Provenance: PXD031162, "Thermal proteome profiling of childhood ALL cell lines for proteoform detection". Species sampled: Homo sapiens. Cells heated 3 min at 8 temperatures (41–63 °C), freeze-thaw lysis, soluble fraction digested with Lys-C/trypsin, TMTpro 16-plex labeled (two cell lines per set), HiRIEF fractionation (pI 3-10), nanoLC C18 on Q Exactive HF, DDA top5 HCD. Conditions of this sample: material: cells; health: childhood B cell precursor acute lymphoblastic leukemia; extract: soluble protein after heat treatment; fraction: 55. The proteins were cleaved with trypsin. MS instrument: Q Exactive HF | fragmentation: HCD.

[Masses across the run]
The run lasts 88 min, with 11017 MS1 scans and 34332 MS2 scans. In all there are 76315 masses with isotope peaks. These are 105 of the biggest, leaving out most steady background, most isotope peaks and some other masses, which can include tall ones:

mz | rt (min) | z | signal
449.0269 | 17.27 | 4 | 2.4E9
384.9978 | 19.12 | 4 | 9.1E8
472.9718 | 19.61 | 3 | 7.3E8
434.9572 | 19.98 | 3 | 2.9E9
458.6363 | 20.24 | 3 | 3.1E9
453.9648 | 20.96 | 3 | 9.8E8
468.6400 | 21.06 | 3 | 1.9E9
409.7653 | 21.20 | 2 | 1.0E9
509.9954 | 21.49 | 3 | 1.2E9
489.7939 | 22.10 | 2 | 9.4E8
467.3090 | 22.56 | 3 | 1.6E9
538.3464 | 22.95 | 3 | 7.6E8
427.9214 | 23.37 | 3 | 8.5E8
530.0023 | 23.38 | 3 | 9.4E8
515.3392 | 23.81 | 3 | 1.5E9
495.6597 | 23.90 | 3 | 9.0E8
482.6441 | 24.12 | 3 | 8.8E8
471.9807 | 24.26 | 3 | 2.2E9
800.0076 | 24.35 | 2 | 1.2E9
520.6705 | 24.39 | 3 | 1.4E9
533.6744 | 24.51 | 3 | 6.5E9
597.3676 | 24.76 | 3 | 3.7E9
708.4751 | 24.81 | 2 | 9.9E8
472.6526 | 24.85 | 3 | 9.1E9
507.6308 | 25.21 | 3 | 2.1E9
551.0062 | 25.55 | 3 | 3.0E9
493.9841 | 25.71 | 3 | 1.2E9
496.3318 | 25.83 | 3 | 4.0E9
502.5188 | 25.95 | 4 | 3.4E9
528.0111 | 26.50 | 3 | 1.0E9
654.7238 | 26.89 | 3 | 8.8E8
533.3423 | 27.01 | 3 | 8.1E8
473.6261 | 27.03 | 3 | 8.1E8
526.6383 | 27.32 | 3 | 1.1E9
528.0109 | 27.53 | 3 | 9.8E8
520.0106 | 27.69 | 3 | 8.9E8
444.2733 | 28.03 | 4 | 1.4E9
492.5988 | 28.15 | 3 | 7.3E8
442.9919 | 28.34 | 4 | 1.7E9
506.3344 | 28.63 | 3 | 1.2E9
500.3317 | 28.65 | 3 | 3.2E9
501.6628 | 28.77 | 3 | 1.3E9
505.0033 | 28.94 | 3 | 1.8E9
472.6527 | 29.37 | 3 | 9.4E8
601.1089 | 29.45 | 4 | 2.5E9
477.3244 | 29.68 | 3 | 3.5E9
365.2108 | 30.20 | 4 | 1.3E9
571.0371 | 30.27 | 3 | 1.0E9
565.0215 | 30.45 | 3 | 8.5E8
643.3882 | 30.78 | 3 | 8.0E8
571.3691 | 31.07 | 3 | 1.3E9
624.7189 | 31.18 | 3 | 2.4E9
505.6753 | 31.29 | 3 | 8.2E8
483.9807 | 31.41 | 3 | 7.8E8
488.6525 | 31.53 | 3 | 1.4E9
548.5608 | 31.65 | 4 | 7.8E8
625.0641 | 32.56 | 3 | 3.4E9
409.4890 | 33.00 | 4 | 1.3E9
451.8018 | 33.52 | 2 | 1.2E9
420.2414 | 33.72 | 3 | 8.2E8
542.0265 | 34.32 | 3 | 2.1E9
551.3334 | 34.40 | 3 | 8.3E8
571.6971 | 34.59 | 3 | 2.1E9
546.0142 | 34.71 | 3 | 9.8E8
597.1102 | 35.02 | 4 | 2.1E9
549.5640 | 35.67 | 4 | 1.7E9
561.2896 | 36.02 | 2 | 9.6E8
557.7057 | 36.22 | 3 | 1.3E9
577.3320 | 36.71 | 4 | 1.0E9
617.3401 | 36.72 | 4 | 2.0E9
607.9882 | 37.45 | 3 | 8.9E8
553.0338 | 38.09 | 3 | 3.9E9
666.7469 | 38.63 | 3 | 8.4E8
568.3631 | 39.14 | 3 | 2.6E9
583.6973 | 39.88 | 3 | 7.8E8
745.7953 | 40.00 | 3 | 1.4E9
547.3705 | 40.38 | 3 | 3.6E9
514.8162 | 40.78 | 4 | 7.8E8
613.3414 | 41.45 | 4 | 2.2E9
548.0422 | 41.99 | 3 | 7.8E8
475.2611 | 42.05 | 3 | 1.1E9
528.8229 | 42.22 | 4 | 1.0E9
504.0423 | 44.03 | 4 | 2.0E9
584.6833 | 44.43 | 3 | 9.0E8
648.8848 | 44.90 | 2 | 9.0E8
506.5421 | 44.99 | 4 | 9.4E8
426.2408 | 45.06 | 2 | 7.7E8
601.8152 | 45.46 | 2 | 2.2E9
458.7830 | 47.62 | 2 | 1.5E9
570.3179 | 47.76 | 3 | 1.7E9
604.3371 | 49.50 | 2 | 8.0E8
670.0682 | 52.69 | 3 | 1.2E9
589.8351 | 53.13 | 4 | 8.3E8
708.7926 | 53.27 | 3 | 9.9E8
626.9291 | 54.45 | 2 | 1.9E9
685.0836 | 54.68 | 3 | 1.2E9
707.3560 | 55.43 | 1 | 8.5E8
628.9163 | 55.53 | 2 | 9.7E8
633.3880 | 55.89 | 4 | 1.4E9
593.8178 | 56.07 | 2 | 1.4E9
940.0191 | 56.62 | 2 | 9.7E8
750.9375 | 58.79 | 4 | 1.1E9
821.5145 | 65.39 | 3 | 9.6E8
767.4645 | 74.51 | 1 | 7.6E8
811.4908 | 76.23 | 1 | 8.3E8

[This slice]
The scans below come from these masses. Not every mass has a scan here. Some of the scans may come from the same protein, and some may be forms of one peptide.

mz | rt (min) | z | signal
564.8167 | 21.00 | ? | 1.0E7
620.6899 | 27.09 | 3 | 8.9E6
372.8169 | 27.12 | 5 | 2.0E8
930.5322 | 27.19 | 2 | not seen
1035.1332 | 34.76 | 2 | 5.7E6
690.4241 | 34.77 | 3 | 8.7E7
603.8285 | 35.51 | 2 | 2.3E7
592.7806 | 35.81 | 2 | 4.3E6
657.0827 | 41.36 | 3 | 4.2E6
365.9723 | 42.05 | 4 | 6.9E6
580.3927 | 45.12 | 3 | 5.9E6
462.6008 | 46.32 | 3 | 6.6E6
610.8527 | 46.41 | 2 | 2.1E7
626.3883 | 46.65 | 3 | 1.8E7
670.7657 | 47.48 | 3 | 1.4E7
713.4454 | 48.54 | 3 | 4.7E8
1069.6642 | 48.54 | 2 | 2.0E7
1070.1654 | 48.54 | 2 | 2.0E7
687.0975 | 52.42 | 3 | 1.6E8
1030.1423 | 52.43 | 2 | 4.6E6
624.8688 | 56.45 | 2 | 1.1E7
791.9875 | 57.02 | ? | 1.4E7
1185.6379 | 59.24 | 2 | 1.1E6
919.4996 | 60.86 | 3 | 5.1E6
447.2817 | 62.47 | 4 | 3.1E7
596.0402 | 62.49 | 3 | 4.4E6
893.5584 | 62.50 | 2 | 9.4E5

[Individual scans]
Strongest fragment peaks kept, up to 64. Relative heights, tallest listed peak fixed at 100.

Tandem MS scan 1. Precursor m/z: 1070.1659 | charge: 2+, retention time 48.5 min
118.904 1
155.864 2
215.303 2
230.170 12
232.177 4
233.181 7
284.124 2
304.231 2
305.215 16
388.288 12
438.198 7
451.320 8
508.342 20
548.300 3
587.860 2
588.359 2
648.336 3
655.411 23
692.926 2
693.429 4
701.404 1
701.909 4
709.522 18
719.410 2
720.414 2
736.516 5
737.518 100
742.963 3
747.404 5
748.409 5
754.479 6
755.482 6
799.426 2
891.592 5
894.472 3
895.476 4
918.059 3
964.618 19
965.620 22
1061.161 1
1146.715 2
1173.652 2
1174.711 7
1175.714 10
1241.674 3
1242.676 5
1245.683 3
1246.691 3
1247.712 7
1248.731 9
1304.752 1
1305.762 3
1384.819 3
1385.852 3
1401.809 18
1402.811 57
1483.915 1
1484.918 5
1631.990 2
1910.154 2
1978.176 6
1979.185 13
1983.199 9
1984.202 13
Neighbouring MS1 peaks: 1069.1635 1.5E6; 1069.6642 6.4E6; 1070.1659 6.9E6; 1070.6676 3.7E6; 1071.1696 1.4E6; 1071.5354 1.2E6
Possible identities:
1. [TMTpro]-K[TMTpro]PGPGEPLVFGK[TMTpro] picked at isotope +1 - 0.99
Source protein: Branched-chain-amino-acid aminotransferase, mitochondrial (BCAT2, O15382)
Peaks accounted for: 737.518 = b1; 1402.811 = y11 iso1; 655.411 = y3; 965.620 = y6 iso1; 508.342 = y2; 964.618 = y6; 1401.809 = y11; 709.522 = a1; 305.215 = cleaved tag; 1175.714 = b6 iso1; 451.320 = y1; 1174.711 = b6; 438.198 = internal PGPGE; 755.482 = y4 iso1; 754.479 = y4; 1484.918 = b9 iso1; 891.592 = b3; 701.909 = y11^2+ iso1; 693.429 = b8^2+ iso1; 1305.762 = y10 iso1; 284.124 = internal PGE; 588.359 = b6^2+ iso1; 587.860 = b6^2+; 692.926 = b8^2+; 1146.715 = a6; 1304.752 = y10; 1483.915 = b9; 701.404 = y11^2+

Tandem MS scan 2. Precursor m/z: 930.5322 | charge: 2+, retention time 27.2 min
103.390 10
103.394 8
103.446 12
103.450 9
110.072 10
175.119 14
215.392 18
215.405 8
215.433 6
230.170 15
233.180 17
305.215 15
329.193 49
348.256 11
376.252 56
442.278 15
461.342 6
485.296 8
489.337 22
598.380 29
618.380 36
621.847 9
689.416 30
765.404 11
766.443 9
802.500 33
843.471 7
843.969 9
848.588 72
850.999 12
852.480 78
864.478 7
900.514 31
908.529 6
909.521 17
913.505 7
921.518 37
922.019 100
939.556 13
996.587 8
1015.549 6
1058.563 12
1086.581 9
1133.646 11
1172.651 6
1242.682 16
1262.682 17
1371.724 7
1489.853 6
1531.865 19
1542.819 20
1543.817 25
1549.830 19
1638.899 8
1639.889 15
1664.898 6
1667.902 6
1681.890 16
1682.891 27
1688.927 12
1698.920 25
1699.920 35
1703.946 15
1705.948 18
Possible identities:
1. [TMTpro]-AIEALHGHELRPGR - 0.99
Source protein: RNA-binding protein 14 (RBM14, Q96PK6)
Peaks accounted for: 922.019 = parent-NH3^2+; 376.252 = b1; 329.193 = y3; 618.380 = b3; 802.500 = b5; 689.416 = b4; 598.380 = y5; 489.337 = b2; 1531.865 = b11; 1262.682 = b9; 1242.682 = y11; 305.215 = cleaved tag; 175.119 = y1; 939.556 = b6; 1058.563 = y9; 348.256 = a1; 1133.646 = b8; 110.072 = imm(H); 766.443 = b11^2+; 621.847 = y11^2+; 843.969 = b13^2+ iso1; 996.587 = b7; 485.296 = y4; 864.478 = y7; 1371.724 = y12; 843.471 = b13^2+; 461.342 = a2

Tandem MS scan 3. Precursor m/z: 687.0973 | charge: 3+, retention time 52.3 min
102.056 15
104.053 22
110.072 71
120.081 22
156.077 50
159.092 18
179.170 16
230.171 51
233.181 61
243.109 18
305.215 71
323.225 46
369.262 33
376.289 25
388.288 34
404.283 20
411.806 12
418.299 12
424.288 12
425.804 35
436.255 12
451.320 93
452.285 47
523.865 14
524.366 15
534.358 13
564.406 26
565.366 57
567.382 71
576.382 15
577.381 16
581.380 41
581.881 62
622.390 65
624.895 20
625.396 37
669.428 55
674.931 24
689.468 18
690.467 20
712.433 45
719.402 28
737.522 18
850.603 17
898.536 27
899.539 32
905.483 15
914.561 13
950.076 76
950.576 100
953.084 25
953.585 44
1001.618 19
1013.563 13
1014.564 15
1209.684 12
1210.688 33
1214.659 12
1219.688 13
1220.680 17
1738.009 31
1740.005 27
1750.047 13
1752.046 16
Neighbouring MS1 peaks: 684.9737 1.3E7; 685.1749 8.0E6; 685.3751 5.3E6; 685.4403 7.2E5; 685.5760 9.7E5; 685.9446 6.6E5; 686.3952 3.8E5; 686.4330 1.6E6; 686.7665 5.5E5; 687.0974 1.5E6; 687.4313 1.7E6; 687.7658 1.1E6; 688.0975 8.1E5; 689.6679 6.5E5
Possible identities:
1. [TMTpro]-K[TMTpro]LPVDSVFNK[TMTpro] - 0.99
Source protein: RNA-binding protein 25 (RBM25, P49756)
Peaks accounted for: 451.320 = y1; 305.215 = cleaved tag; 565.366 = y2; 712.433 = y3; 581.380 = b5^2+; 425.804 = b2^2+; 369.262 = b1^2+; 898.536 = y5; 120.081 = imm(F); 624.895 = b6^2+; 737.522 = b1; 850.603 = b2; 1014.564 = y6 iso1; 524.366 = b4^2+ iso1; 523.865 = b4^2+; 1013.563 = y6; 1209.684 = y8

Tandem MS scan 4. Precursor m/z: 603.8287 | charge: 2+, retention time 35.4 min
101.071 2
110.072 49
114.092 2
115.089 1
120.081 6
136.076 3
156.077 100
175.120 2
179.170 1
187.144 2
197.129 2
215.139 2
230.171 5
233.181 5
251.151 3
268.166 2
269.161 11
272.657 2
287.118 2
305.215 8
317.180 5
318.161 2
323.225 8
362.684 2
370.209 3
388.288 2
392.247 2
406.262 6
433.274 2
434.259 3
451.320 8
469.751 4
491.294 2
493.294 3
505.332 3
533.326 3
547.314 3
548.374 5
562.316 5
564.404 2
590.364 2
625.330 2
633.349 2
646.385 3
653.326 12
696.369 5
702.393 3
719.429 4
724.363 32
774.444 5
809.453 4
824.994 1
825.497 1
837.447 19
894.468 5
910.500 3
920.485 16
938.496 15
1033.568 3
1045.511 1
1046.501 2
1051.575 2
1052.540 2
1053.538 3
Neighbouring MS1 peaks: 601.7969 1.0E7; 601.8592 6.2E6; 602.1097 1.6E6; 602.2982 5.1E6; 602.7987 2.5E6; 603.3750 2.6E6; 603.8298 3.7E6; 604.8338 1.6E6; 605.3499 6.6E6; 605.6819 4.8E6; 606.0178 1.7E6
Possible identities:
1. [TMTpro]-TSC[Carbamidomethyl]ALTIH - 0.99
Source protein: Proteasome adapter and scaffold protein ECM29 (ECPAS, Q5VYK3)
Peaks accounted for: 156.077 = y1; 110.072 = imm(H); 724.363 = b4; 837.447 = b5; 920.485 = b6-H2O; 938.496 = b6; 653.326 = b3; 269.161 = y2; 305.215 = cleaved tag; 406.262 = b1; 696.369 = a4; 809.453 = a5; 370.209 = y3; 493.294 = b2; 910.500 = a6; 1033.568 = b7-H2O; 251.151 = y2-H2O; 625.330 = a3; 197.129 = internal LT-H2O; 1051.575 = b7; 187.144 = internal LT-CO; 215.139 = internal LT

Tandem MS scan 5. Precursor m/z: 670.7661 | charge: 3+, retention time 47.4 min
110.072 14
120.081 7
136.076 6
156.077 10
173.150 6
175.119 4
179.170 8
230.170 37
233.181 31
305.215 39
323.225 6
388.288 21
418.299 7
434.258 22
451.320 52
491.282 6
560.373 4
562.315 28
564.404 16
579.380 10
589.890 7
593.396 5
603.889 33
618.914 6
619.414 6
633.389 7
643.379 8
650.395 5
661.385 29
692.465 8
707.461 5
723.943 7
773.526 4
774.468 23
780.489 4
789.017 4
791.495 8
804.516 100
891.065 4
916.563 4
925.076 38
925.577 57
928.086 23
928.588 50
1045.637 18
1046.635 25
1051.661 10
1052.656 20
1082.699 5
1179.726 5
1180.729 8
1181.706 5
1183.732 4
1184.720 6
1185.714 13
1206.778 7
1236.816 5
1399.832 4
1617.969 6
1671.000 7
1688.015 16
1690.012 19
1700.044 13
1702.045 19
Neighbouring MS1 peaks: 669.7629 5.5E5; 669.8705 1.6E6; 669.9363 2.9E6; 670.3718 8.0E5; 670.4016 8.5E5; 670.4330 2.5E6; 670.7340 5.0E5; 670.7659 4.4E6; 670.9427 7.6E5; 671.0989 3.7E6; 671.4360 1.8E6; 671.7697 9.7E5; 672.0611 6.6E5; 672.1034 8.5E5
Possible identities:
1. [TMTpro]-EGAVLK[TMTpro]PE[Methyl]LK[TMTpro] - 0.90
Source protein: Proteasome adapter and scaffold protein ECM29 (ECPAS, Q5VYK3)
Peaks accounted for: 804.516 = y4; 451.320 = y1; 305.215 = cleaved tag; 603.889 = b6^2+; 661.385 = b4; 562.315 = b3; 774.468 = b5; 434.258 = b1; 564.404 = y2; 643.379 = b4-H2O; 633.389 = a4; 1206.778 = b6; 723.943 = b8^2+; 619.414 = y5^2+ iso1; 491.282 = b2; 618.914 = y5^2+; 707.461 = y3; 1236.816 = y5; 780.489 = b9^2+; 789.017 = y9^2+

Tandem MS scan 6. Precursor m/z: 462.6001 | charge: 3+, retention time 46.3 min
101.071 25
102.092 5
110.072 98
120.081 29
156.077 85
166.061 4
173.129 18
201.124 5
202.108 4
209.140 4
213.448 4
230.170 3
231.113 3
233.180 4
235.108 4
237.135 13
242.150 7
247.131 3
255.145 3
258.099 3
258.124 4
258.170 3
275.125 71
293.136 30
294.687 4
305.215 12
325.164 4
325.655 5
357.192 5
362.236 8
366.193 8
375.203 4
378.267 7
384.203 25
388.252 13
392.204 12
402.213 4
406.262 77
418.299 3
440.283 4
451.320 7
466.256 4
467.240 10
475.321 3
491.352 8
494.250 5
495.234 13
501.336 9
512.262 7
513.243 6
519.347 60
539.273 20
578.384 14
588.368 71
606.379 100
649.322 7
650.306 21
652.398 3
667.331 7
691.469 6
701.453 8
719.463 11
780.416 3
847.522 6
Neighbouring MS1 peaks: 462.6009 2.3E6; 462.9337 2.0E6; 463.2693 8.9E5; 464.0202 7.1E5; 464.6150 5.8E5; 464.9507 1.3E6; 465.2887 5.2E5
Possible identities:
1. [TMTpro]-TLSLQFVHH - 0.99
Source protein: Proteasome adapter and scaffold protein ECM29 (ECPAS, Q5VYK3)
Peaks accounted for: 606.379 = b3; 110.072 = imm(H); 156.077 = y1; 406.262 = b1; 588.368 = b3-H2O; 275.125 = y2-H2O; 519.347 = b2; 293.136 = y2; 120.081 = imm(F); 384.203 = internal FVH; 101.071 = imm(Q); 650.306 = y5-NH3; 539.273 = y4; 173.129 = internal LS-CO; 578.384 = a3; 237.135 = internal VH; 305.215 = cleaved tag; 392.204 = y3; 719.463 = b4; 501.336 = b2-H2O; 491.352 = a2; 701.453 = b4-H2O; 378.267 = a1; 667.331 = y5; 512.262 = internal QFVH; 242.150 = internal LQ; 847.522 = b5; 691.469 = a4; 325.655 = y5-NH3^2+; 201.124 = internal LS; 209.140 = internal VH-CO; 375.203 = internal QFV; 780.416 = y6

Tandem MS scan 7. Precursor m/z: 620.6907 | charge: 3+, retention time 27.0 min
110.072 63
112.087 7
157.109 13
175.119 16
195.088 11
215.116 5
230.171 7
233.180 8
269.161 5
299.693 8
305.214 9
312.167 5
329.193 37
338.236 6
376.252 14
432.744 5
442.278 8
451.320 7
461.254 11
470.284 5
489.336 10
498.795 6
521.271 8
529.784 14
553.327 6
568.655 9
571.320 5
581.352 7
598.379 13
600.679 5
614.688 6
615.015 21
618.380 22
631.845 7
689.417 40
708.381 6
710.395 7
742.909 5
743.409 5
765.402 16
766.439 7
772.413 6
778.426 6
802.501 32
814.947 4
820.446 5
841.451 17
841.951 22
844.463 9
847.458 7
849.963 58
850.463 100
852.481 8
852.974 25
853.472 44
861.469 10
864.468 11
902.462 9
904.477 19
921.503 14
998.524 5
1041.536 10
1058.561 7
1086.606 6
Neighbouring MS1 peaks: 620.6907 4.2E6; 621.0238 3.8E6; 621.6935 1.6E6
Same neutral mass as scan 2, at another charge and at about the same time. The peaks in common include scan 2's b3, b4, b5, b11^2+, y1, y3, y5 and y9.
Possible identities:
1. [TMTpro]-AIEALHGHELRPGR - 0.99
Source protein: RNA-binding protein 14 (RBM14, Q96PK6)
Peaks accounted for: 110.072 = imm(H); 689.417 = b4; 329.193 = y3; 802.501 = b5; 618.380 = b3; 615.015 = parent-NH3^3+; 904.477 = y8-NH3; 175.119 = y1; 921.503 = y8; 376.252 = b1; 529.784 = y9^2+; 598.379 = y5; 157.109 = y1-H2O; 461.254 = y8^2+; 195.088 = internal HG; 489.336 = b2; 1041.536 = y9-NH3; 305.214 = cleaved tag; 299.693 = y5^2+; 521.271 = y9-NH3^2+; 1058.561 = y9; 112.087 = imm(R-NH3); 581.352 = y5-NH3; 847.458 = y7-NH3; 710.395 = y6-NH3; 766.439 = b11^2+; 631.845 = b9^2+; 498.795 = b7^2+; 614.688 = parent-H2O^3+; 312.167 = y3-NH3; 743.409 = y13^2+ iso1; 742.909 = y13^2+; 215.116 = y2-NH3; 470.284 = b6^2+; 432.744 = y7^2+

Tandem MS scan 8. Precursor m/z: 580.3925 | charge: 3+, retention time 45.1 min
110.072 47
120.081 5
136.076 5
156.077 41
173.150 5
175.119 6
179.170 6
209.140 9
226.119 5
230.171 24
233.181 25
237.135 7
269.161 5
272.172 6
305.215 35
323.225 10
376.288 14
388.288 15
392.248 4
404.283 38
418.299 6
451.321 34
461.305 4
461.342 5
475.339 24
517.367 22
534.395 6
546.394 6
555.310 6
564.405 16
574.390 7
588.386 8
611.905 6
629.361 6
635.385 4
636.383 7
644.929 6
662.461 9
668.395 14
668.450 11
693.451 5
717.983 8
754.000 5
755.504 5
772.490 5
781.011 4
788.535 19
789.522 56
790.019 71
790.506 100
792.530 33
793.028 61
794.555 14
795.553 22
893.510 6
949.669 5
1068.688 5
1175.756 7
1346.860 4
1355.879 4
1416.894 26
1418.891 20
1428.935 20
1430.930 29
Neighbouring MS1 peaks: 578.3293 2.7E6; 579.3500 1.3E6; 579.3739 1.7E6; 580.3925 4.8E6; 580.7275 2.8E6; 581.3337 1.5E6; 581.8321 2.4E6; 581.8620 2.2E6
Relative to scan 5, the neutral mass is about 271.12 Da lighter. Recurring here: that scan's y1 and y2. Moved by the same mass, divided by the ion's charge: scan 5's b8^2+ to 588.386 (b5^2+ here), b9^2+ to 644.929 (b6^2+ here).
Possible identities:
1. [TMTpro]-VLK[TMTpro]PELK[TMTpro] - 0.99
Source protein: Proteasome adapter and scaffold protein ECM29 (ECPAS, Q5VYK3)
Peaks accounted for: 790.506 = y4; 404.283 = b1; 305.215 = cleaved tag; 451.321 = y1; 475.339 = b3^2+; 517.367 = b2; 564.405 = y2; 376.288 = a1; 668.450 = y6^2+; 588.386 = b5^2+; 1175.756 = b5; 574.390 = parent-H2O^3+; 611.905 = y5^2+; 644.929 = b6^2+; 546.394 = y2-H2O; 949.669 = b3; 772.490 = y4-H2O; 693.451 = y3

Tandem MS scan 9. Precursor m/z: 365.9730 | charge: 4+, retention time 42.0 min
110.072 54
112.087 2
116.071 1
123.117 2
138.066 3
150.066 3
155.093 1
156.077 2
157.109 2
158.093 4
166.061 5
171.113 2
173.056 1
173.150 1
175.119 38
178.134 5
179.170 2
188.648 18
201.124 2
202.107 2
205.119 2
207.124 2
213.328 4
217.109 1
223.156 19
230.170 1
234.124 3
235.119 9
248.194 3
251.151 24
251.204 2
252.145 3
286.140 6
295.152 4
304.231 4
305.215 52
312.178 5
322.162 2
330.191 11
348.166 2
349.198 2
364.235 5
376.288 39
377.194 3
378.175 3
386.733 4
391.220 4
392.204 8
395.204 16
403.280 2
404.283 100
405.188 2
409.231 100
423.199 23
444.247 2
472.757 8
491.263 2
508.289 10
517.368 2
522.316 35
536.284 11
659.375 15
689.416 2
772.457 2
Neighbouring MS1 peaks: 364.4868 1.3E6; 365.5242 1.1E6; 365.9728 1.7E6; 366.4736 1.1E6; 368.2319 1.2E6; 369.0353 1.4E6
Possible identities:
1. [TMTpro]-VLGDLHIPHR - 0.99
Source protein: Vacuolar protein sorting-associated protein 29 (VPS29, Q9UBQ0)
Peaks accounted for: 409.231 = y3; 404.283 = b1; 110.072 = imm(H); 305.215 = cleaved tag; 376.288 = a1; 175.119 = y1; 522.316 = y4; 251.151 = internal LH; 423.199 = internal GDLH; 223.156 = internal LH-CO; 659.375 = y5; 330.191 = y5^2+; 235.119 = internal PH; 392.204 = y3-NH3; 472.757 = y8^2+; 286.140 = internal LGD; 312.178 = y2; 364.235 = internal LHI; 386.733 = y6^2+; 391.220 = y3-H2O; 295.152 = y2-NH3; 158.093 = y1-NH3; 112.087 = imm(R-NH3); 171.113 = internal LG; 517.368 = b2; 689.416 = b4; 207.124 = internal PH-CO; 444.247 = y7^2+; 205.119 = y3^2+; 772.457 = y6; 157.109 = y1-H2O; 173.056 = internal GD

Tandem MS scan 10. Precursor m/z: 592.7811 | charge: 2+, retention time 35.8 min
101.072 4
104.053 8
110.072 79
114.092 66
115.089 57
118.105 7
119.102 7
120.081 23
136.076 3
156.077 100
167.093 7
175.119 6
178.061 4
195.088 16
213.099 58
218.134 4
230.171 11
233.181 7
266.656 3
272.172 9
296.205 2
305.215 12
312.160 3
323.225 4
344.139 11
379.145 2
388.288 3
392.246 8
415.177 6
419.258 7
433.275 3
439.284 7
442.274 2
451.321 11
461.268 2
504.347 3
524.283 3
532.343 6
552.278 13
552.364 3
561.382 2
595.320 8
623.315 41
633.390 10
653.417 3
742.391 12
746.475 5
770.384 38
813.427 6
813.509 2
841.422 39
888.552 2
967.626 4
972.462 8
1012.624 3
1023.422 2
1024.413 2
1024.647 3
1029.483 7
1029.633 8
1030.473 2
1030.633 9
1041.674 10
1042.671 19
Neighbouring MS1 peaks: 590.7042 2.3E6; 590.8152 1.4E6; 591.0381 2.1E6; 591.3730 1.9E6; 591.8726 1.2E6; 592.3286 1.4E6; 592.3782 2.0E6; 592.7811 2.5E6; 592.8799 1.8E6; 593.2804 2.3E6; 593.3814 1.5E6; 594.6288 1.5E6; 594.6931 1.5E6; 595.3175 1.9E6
Possible identities:
1. [TMTpro]-SC[Carbamidomethyl]AFAMGH - 0.99
Source protein: Proteasome adapter and scaffold protein ECM29 (ECPAS, Q5VYK3)
Peaks accounted for: 156.077 = y1; 110.072 = imm(H); 213.099 = y2; 623.315 = b3; 841.422 = b5; 770.384 = b4; 120.081 = imm(F); 195.088 = y2-H2O; 552.278 = b2; 742.391 = a4; 305.215 = cleaved tag; 344.139 = y3; 972.462 = b6; 595.320 = a3; 104.053 = imm(M); 392.246 = b1; 1029.483 = b7; 813.427 = a5; 415.177 = y4; 524.283 = a2; 379.145 = internal C[Carbamidomethyl]AF

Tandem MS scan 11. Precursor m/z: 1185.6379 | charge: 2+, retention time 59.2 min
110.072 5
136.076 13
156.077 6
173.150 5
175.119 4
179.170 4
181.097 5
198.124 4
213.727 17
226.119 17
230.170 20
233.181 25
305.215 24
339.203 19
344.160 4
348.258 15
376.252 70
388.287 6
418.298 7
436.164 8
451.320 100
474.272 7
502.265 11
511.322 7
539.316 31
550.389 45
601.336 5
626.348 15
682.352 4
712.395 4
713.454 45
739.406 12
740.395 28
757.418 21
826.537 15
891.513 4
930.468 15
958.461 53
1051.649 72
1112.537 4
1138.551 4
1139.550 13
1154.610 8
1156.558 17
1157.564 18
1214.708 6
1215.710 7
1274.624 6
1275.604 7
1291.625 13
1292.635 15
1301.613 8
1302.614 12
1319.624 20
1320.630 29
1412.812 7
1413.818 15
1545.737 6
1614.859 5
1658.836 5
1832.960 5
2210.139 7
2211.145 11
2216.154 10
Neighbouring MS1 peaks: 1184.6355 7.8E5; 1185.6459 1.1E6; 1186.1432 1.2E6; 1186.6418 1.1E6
Possible identities:
1. [TMTpro]-AYSNW[Dioxidation]PTYPQLYVK[TMTpro] - 0.90
Source protein: Glutaredoxin-3 (GLRX3, O76003)
Peaks accounted for: 451.320 = y1; 1051.649 = y6; 376.252 = b1; 958.461 = b5; 550.389 = y2; 713.454 = y3; 539.316 = b2; 1320.630 = b8 iso1; 740.395 = b4; 305.215 = cleaved tag; 1319.624 = b8; 339.203 = internal PQL; 1157.564 = b7 iso1; 1156.558 = b7; 226.119 = internal PQ; 826.537 = y4; 930.468 = a5; 348.258 = a1; 626.348 = b3; 1292.635 = a8 iso1; 136.076 = imm(Y); 1291.625 = a8; 1302.614 = b8-H2O iso1; 502.265 = internal YPQL; 1301.613 = b8-H2O; 1412.812 = y9; 1215.710 = y7 iso1; 511.322 = a2; 1214.708 = y7; 601.336 = internal PQLYV; 198.124 = internal PQ-CO; 712.395 = a4; 1138.551 = b7-H2O

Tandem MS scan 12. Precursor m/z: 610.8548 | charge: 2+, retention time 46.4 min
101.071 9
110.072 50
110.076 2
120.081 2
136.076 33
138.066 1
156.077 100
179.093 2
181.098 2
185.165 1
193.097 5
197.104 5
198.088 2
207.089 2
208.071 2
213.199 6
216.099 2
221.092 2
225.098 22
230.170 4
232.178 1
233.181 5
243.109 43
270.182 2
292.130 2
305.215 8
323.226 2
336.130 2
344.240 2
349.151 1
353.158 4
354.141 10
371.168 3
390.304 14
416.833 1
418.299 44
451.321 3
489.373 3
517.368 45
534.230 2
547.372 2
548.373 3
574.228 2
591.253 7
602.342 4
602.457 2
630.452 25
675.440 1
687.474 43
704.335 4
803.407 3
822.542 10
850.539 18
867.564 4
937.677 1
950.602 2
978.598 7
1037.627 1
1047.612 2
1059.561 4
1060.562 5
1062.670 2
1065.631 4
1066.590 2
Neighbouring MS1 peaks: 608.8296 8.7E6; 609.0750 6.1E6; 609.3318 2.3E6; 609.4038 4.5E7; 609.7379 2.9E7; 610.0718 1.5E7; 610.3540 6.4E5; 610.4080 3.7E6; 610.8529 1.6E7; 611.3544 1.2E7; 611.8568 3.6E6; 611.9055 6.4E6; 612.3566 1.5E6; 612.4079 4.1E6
Possible identities:
1. [TMTpro]-IVIGYQSH - 0.99
Source protein: Eukaryotic translation initiation factor 4E (EIF4E, P06730)
Peaks accounted for: 156.077 = y1; 110.072 = imm(H); 517.368 = b2; 418.299 = b1; 243.109 = y2; 687.474 = b4; 136.076 = imm(Y); 630.452 = b3; 225.098 = y2-H2O; 850.539 = b5; 390.304 = a1; 354.141 = y3-NH3; 822.542 = a5; 101.071 = imm(Q); 305.215 = cleaved tag; 978.598 = b6; 591.253 = y5; 193.097 = internal GY-CO; 602.342 = parent-NH3^2+; 353.158 = y3-H2O; 1065.631 = b7; 704.335 = y6; 803.407 = y7; 489.373 = a2; 371.168 = y3; 1047.612 = b7-H2O; 602.457 = a3; 221.092 = internal GY; 292.130 = internal YQ; 950.602 = a6; 216.099 = internal QS; 198.088 = internal QS-H2O; 574.228 = y5-NH3; 534.230 = y4; 270.182 = internal VIG; 349.151 = internal GYQ; 1037.627 = a7; 138.066 = y1-H2O

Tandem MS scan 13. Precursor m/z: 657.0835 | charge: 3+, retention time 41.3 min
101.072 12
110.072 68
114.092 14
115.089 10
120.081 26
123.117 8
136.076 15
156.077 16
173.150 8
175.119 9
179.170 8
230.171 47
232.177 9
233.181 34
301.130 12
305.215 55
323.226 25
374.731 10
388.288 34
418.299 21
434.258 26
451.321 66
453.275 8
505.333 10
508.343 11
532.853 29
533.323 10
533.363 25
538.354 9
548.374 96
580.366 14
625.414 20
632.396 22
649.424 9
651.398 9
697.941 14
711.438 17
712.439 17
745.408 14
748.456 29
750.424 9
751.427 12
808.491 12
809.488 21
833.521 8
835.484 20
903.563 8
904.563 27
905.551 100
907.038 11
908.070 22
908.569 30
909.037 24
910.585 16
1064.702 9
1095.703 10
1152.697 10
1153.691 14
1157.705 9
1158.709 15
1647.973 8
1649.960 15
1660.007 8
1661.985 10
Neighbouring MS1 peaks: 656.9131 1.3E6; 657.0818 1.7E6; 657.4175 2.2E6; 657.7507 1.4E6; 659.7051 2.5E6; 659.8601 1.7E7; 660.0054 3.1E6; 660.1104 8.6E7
Possible identities:
1. [TMTpro]-EVVK[TMTpro]PPYPK[TMTpro] - 0.99
Source protein: GDNF-inducible zinc finger protein 1 (GZF1, Q9H116)
Peaks accounted for: 905.551 = y5; 548.374 = y2; 451.321 = y1; 305.215 = cleaved tag; 532.853 = b4^2+; 434.258 = b1; 632.396 = b3; 711.438 = y3; 136.076 = imm(Y); 808.491 = y4; 505.333 = a2; 533.323 = b2; 1064.702 = b4; 453.275 = y5^2+

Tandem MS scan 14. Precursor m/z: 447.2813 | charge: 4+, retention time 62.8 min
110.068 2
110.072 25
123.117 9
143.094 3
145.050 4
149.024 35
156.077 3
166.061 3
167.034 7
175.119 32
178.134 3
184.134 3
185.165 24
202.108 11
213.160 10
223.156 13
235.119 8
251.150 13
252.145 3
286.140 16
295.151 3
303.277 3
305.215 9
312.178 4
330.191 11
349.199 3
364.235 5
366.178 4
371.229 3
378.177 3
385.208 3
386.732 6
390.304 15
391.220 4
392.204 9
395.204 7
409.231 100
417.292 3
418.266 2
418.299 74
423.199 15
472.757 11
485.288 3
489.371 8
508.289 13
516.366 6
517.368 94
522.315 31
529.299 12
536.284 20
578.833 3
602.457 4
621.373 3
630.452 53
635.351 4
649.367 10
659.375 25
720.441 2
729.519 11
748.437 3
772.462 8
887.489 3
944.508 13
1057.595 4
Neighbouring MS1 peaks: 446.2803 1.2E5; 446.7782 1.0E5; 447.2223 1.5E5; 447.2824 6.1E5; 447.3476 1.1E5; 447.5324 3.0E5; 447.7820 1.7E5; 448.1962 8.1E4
Compared with scan 9, this peptide measures about 325.23 Da heavier. The peaks in common include that scan's y2, y3, y4, y5, y5^2+, y6, y6^2+ and y8^2+. Shifted by that mass: scan 9's b1 to 729.519 (b4 here).
Possible identities:
1. [TMTpro]-LVLVLGDLHIPHR - 0.99
Source protein: Vacuolar protein sorting-associated protein 29 (VPS29, Q9UBQ0)
Peaks accounted for: 409.231 = y3; 517.368 = b2; 418.299 = b1; 630.452 = b3; 175.119 = y1; 522.315 = y4; 110.072 = imm(H); 659.375 = y5; 185.165 = internal VL-CO; 286.140 = internal LGD; 423.199 = internal GDLH; 390.304 = a1; 944.508 = y8; 251.150 = internal LH; 223.156 = internal LH-CO; 529.299 = y9^2+; 729.519 = b4; 330.191 = y5^2+; 472.757 = y8^2+; 213.160 = internal VL; 392.204 = y3-NH3; 305.215 = cleaved tag; 489.371 = a2; 772.462 = y6; 235.119 = internal PH; 386.732 = y6^2+; 364.235 = internal LHI; 366.178 = internal DLH; 312.178 = y2; 602.457 = a3; 1057.595 = y9; 391.220 = y3-H2O; 295.151 = y2-NH3; 385.208 = internal VLGD; 887.489 = y7; 578.833 = y10^2+

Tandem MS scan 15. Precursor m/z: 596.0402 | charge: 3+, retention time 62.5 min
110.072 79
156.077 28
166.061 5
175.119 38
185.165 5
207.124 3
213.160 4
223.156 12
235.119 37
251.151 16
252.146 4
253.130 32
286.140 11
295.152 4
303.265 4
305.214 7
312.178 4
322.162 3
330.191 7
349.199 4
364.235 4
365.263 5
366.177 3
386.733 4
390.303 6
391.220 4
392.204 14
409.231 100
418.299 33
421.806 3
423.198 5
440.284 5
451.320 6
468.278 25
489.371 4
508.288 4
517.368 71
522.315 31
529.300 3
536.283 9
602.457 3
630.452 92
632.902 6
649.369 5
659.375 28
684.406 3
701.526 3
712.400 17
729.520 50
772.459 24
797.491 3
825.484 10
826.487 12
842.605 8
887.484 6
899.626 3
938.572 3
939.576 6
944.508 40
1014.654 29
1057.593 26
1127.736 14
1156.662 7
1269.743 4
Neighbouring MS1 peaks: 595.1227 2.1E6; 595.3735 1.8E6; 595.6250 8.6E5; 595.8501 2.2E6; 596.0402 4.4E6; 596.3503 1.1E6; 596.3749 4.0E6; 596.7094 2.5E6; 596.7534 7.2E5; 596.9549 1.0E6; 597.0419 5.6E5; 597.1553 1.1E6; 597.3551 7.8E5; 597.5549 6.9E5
Same neutral mass as scan 14, at another charge and at about the same time. Shared peaks include that scan's y5, y5^2+, y6, y6^2+, y7, y8, y9 and y9^2+.
Possible identities:
1. [TMTpro]-LVLVLGDLHIPHR - 0.99
Source protein: Vacuolar protein sorting-associated protein 29 (VPS29, Q9UBQ0)
Peaks accounted for: 409.231 = y3; 630.452 = b3; 110.072 = imm(H); 517.368 = b2; 729.520 = b4; 944.508 = y8; 175.119 = y1; 235.119 = internal PH; 418.299 = b1; 522.315 = y4; 1014.654 = b7; 659.375 = y5; 1057.593 = y9; 772.459 = y6; 251.151 = internal LH; 392.204 = y3-NH3; 1127.736 = b8; 223.156 = internal LH-CO; 286.140 = internal LGD; 842.605 = b5; 305.214 = cleaved tag; 330.191 = y5^2+; 1156.662 = y10; 390.303 = a1; 887.484 = y7; 632.902 = b9^2+; 423.198 = internal GDLH; 185.165 = internal VL-CO; 213.160 = internal VL; 295.152 = y2-NH3; 312.178 = y2; 391.220 = y3-H2O; 364.235 = internal LHI; 386.733 = y6^2+; 489.371 = a2; 1269.743 = y11; 701.526 = a4; 529.300 = y9^2+; 366.177 = internal DLH; 797.491 = b12-H2O^2+; 207.124 = internal PH-CO; 899.626 = b6; 602.457 = a3

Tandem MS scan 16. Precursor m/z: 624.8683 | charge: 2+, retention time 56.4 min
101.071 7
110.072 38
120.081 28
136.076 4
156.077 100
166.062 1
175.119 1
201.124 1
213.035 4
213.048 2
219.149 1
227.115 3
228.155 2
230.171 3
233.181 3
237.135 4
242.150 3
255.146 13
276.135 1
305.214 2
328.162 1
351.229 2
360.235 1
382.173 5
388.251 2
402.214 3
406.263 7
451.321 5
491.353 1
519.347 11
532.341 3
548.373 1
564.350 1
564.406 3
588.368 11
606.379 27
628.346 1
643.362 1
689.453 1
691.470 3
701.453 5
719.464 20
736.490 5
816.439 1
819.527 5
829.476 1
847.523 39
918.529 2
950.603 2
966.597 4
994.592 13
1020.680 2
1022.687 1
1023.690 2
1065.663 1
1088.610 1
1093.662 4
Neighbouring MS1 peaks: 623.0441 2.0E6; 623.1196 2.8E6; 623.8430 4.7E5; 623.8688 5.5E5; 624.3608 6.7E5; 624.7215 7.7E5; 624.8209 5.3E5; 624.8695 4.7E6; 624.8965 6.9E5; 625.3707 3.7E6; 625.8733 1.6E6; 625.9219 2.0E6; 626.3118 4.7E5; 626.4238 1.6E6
Against scan 6, this peptide measures about 137.06 Da lighter. Recurring here: scan 6's b1, b2, b3, b4, b5 and y1. Shifted by that mass: that scan's y3 to 255.146 (y2 here), y4 to 402.214 (y3 here), y6 to 643.362 (y5 here).
Possible identities:
1. [TMTpro]-TLSLQFVH - 0.99
Source protein: Proteasome adapter and scaffold protein ECM29 (ECPAS, Q5VYK3)
Peaks accounted for: 156.077 = y1; 847.523 = b5; 110.072 = imm(H); 120.081 = imm(F); 606.379 = b3; 719.464 = b4; 994.592 = b6; 255.146 = y2; 588.368 = b3-H2O; 519.347 = b2; 406.263 = b1; 101.071 = imm(Q); 701.453 = b4-H2O; 819.527 = a5; 966.597 = a6; 1093.662 = b7; 237.135 = y2-H2O; 691.470 = a4; 402.214 = y3; 242.150 = internal LQ; 305.214 = cleaved tag; 1065.663 = a7; 201.124 = internal LS; 276.135 = internal QF; 643.362 = y5; 491.353 = a2

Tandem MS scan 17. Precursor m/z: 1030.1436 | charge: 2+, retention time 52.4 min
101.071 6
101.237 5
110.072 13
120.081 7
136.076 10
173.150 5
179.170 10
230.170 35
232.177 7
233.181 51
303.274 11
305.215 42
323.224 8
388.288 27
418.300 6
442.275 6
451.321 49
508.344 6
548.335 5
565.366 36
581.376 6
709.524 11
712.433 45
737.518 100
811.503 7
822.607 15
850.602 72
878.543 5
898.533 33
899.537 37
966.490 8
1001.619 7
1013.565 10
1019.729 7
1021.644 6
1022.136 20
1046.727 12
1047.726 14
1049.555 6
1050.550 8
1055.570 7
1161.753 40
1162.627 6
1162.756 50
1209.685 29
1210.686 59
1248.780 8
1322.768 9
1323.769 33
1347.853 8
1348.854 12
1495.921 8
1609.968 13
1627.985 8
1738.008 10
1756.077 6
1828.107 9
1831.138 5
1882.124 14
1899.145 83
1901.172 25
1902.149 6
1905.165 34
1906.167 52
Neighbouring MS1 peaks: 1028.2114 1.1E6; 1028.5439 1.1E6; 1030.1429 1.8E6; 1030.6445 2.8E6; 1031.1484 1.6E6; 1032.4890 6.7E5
The same neutral mass as scan 3, at another charge and at about the same time. Recurring here: scan 3's b2, b5^2+, y1, y2, y3, y5, y6 and y8.
Possible identities:
1. [TMTpro]-K[TMTpro]LPVDSVFNK[TMTpro] - 0.99
Source protein: RNA-binding protein 25 (RBM25, P49756)
Peaks accounted for: 737.518 = b1; 850.602 = b2; 1162.756 = b5 iso1; 451.321 = y1; 712.433 = y3; 305.215 = cleaved tag; 1161.753 = b5; 899.537 = y5 iso1; 565.366 = y2; 898.533 = y5; 1209.685 = y8; 822.607 = a2; 1047.726 = b4 iso1; 1348.854 = b7 iso1; 1046.727 = b4; 709.524 = a1; 1013.565 = y6; 1322.768 = y9; 1248.780 = b6; 1347.853 = b7; 811.503 = y4; 120.081 = imm(F); 581.376 = b5^2+; 548.335 = y2-NH3

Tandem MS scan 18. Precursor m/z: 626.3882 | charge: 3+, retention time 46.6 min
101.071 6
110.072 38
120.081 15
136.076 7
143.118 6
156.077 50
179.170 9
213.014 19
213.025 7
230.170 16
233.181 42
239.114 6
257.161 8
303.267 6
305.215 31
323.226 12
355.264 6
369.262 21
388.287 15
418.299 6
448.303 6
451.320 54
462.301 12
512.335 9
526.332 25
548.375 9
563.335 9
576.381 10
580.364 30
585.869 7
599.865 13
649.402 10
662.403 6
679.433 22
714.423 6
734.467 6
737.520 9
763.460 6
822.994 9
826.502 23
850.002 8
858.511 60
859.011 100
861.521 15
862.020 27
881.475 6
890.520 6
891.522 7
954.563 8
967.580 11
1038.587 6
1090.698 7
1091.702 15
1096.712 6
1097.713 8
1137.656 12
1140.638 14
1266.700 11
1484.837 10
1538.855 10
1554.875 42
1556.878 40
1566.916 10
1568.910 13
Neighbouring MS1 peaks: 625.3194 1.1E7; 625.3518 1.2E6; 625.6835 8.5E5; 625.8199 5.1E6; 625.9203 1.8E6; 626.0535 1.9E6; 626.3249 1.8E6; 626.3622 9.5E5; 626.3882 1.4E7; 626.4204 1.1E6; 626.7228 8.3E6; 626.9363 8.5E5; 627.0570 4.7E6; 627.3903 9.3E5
Possible identities:
1. [TMTpro]-K[TMTpro]WQFVEK[TMTpro] - 0.99
Source protein: Ribonuclease H2 subunit A (RNASEH2A, O75792)
Peaks accounted for: 451.320 = y1; 305.215 = cleaved tag; 580.364 = y2; 526.332 = b3^2+; 826.502 = y4; 679.433 = y3; 369.262 = b1^2+; 120.081 = imm(F); 1140.638 = y6; 599.865 = b4^2+; 462.301 = b2^2+; 649.402 = b5^2+; 563.335 = y2-NH3; 737.520 = b1; 954.563 = y5; 662.403 = y3-NH3; 101.071 = imm(Q)

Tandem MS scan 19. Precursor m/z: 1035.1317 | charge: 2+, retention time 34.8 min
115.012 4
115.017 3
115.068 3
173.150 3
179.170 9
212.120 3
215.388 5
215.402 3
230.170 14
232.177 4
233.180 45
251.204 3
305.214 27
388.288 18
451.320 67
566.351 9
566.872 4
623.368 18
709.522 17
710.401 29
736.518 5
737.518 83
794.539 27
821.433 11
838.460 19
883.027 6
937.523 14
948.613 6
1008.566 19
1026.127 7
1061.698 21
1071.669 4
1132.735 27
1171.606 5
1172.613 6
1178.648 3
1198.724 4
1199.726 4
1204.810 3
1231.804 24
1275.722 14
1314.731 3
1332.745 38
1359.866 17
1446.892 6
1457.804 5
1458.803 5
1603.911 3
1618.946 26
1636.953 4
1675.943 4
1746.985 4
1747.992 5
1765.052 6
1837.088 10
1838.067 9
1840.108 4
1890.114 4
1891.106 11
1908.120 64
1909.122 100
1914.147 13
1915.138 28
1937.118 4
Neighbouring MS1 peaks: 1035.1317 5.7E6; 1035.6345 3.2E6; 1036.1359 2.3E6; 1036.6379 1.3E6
Possible identities:
1. [TMTpro]-K[TMTpro]GPGLAVQSGDK[TMTpro] - 0.99
Source protein: RNA-binding protein 14 (RBM14, Q96PK6)
Peaks accounted for: 737.518 = b1; 451.320 = y1; 1332.745 = y11; 710.401 = y4; 1132.735 = b6; 794.539 = b2; 305.214 = cleaved tag; 1618.946 = b11; 1231.804 = b7; 1061.698 = b5; 838.460 = y5; 1008.566 = y7; 623.368 = y3; 1359.866 = b8; 709.522 = a1; 937.523 = y6; 1275.722 = y10; 821.433 = y5-NH3; 566.351 = y2; 1026.127 = parent-H2O^2+; 1446.892 = b9; 948.613 = b4; 566.872 = b6^2+; 1314.731 = y11-H2O

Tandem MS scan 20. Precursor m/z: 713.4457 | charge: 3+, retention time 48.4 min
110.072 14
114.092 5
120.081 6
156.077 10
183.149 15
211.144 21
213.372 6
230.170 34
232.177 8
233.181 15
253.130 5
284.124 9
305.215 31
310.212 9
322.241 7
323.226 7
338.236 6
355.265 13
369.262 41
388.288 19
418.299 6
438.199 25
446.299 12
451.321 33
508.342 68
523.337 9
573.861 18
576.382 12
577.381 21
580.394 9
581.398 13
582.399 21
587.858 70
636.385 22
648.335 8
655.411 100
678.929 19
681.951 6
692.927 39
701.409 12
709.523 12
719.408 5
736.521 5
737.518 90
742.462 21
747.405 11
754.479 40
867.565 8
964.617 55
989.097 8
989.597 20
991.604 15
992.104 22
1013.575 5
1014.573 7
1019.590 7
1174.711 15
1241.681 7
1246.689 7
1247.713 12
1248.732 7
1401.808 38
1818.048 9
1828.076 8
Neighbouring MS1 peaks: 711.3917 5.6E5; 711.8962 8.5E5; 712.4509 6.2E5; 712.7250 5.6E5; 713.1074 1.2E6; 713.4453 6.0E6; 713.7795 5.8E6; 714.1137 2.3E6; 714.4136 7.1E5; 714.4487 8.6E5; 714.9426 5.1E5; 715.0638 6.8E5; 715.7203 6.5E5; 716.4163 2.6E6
Possible identities:
1. [TMTpro]-K[TMTpro]PGPGEPLVFGK[TMTpro] - 0.99
Source protein: Branched-chain-amino-acid aminotransferase, mitochondrial (BCAT2, O15382)
Peaks accounted for: 655.411 = y3; 737.518 = b1; 587.858 = b6^2+; 508.342 = y2; 964.617 = y6; 369.262 = b1^2+; 754.479 = y4; 692.927 = b8^2+; 1401.808 = y11; 451.321 = y1; 305.215 = cleaved tag; 438.199 = internal PGPGE; 636.385 = b7^2+; 211.144 = internal PL; 742.462 = b9^2+; 1174.711 = b6; 183.149 = internal PL-CO; 709.523 = a1; 446.299 = b3^2+; 701.409 = y11^2+; 284.124 = internal PGE; 310.212 = internal PLV; 523.337 = b5^2+; 867.565 = y5; 120.081 = imm(F)

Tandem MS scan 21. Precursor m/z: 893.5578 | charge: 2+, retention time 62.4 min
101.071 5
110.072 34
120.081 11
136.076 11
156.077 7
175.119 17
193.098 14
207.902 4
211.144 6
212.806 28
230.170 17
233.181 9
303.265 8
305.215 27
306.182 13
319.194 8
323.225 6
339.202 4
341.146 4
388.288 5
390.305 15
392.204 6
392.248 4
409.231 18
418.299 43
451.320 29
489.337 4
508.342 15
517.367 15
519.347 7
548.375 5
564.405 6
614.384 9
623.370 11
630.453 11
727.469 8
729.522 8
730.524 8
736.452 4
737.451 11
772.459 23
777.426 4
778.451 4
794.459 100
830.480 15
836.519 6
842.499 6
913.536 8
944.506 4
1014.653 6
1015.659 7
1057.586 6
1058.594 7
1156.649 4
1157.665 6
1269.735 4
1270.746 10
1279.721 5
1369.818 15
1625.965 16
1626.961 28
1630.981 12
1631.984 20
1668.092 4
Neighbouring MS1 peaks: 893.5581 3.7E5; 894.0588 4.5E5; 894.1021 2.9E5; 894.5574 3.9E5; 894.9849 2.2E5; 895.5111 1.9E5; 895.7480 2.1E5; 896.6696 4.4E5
Same neutral mass as scan 15, at another charge and at about the same time. The peaks in common include scan 15's b4, b7, y1, y3, y6, y8, y9 and y11.
Possible identities:
1. [TMTpro]-LVLVLGDLHIPHR - 0.99
Source protein: Vacuolar protein sorting-associated protein 29 (VPS29, Q9UBQ0)
Peaks accounted for: 418.299 = b1; 110.072 = imm(H); 305.215 = cleaved tag; 772.459 = y6; 409.231 = y3; 175.119 = y1; 517.367 = b2; 390.305 = a1; 630.453 = b3; 729.522 = b4; 1015.659 = b7 iso1; 1058.594 = y9 iso1; 392.204 = y3-NH3; 1014.653 = b7; 1057.586 = y9; 1269.735 = y11; 944.506 = y8

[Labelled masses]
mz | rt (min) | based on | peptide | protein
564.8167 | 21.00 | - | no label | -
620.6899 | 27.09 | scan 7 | [TMTpro]-AIEALHGHELRPGR | RBM14
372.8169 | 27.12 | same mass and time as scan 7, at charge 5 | [TMTpro]-AIEALHGHELRPGR | RBM14
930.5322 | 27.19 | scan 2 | [TMTpro]-AIEALHGHELRPGR | RBM14
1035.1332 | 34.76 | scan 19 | [TMTpro]-K[TMTpro]GPGLAVQSGDK[TMTpro] | RBM14
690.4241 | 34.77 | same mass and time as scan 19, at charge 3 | [TMTpro]-K[TMTpro]GPGLAVQSGDK[TMTpro] | RBM14
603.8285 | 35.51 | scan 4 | [TMTpro]-TSC[Carbamidomethyl]ALTIH | ECPAS
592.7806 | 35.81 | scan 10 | [TMTpro]-SC[Carbamidomethyl]AFAMGH | ECPAS
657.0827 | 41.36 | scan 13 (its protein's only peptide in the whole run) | [TMTpro]-EVVK[TMTpro]PPYPK[TMTpro] | GZF1 (rests on one peptide)
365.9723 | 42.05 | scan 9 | [TMTpro]-VLGDLHIPHR | VPS29
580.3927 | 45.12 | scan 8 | [TMTpro]-VLK[TMTpro]PELK[TMTpro] | ECPAS
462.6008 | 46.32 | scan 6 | [TMTpro]-TLSLQFVHH | ECPAS
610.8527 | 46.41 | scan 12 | [TMTpro]-IVIGYQSH | EIF4E
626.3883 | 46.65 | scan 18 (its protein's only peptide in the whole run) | [TMTpro]-K[TMTpro]WQFVEK[TMTpro] | RNASEH2A (rests on one peptide)
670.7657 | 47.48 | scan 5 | [TMTpro]-EGAVLK[TMTpro]PE[Methyl]LK[TMTpro] | ECPAS
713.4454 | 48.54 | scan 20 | [TMTpro]-K[TMTpro]PGPGEPLVFGK[TMTpro] | BCAT2
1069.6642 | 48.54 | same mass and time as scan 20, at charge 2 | [TMTpro]-K[TMTpro]PGPGEPLVFGK[TMTpro] | BCAT2
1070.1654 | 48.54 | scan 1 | [TMTpro]-K[TMTpro]PGPGEPLVFGK[TMTpro] picked at isotope +1 | BCAT2
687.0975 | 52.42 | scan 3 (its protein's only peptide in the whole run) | [TMTpro]-K[TMTpro]LPVDSVFNK[TMTpro] | RBM25 (rests on one peptide)
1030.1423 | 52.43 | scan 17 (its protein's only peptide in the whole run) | [TMTpro]-K[TMTpro]LPVDSVFNK[TMTpro] | RBM25 (rests on one peptide)
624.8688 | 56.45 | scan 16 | [TMTpro]-TLSLQFVH | ECPAS
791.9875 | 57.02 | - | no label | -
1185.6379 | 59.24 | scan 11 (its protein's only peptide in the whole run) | [TMTpro]-AYSNW[Dioxidation]PTYPQLYVK[TMTpro] | GLRX3 (rests on one peptide)
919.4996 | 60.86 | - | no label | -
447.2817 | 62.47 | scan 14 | [TMTpro]-LVLVLGDLHIPHR | VPS29
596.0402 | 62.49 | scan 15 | [TMTpro]-LVLVLGDLHIPHR | VPS29
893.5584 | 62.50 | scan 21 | [TMTpro]-LVLVLGDLHIPHR | VPS29

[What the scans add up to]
- Scans 2, 7 and 19: 2 peptides of RNA-binding protein 14 (RBM14, Q96PK6). These scans cover residues 51-64 and 153-164 of its 669 residues.
- Scans 4, 5, 6, 8, 10 and 16: 6 peptides of Proteasome adapter and scaffold protein ECM29 (ECPAS, Q5VYK3). These scans cover residues 316-325, 373-381, 1419-1426 and 1457-1464 of its 1845 residues.
- Scans 9, 14, 15 and 21: 2 peptides of Vacuolar protein sorting-associated protein 29 (VPS29, Q9UBQ0). These scans cover residues 2-14 of its 182 residues.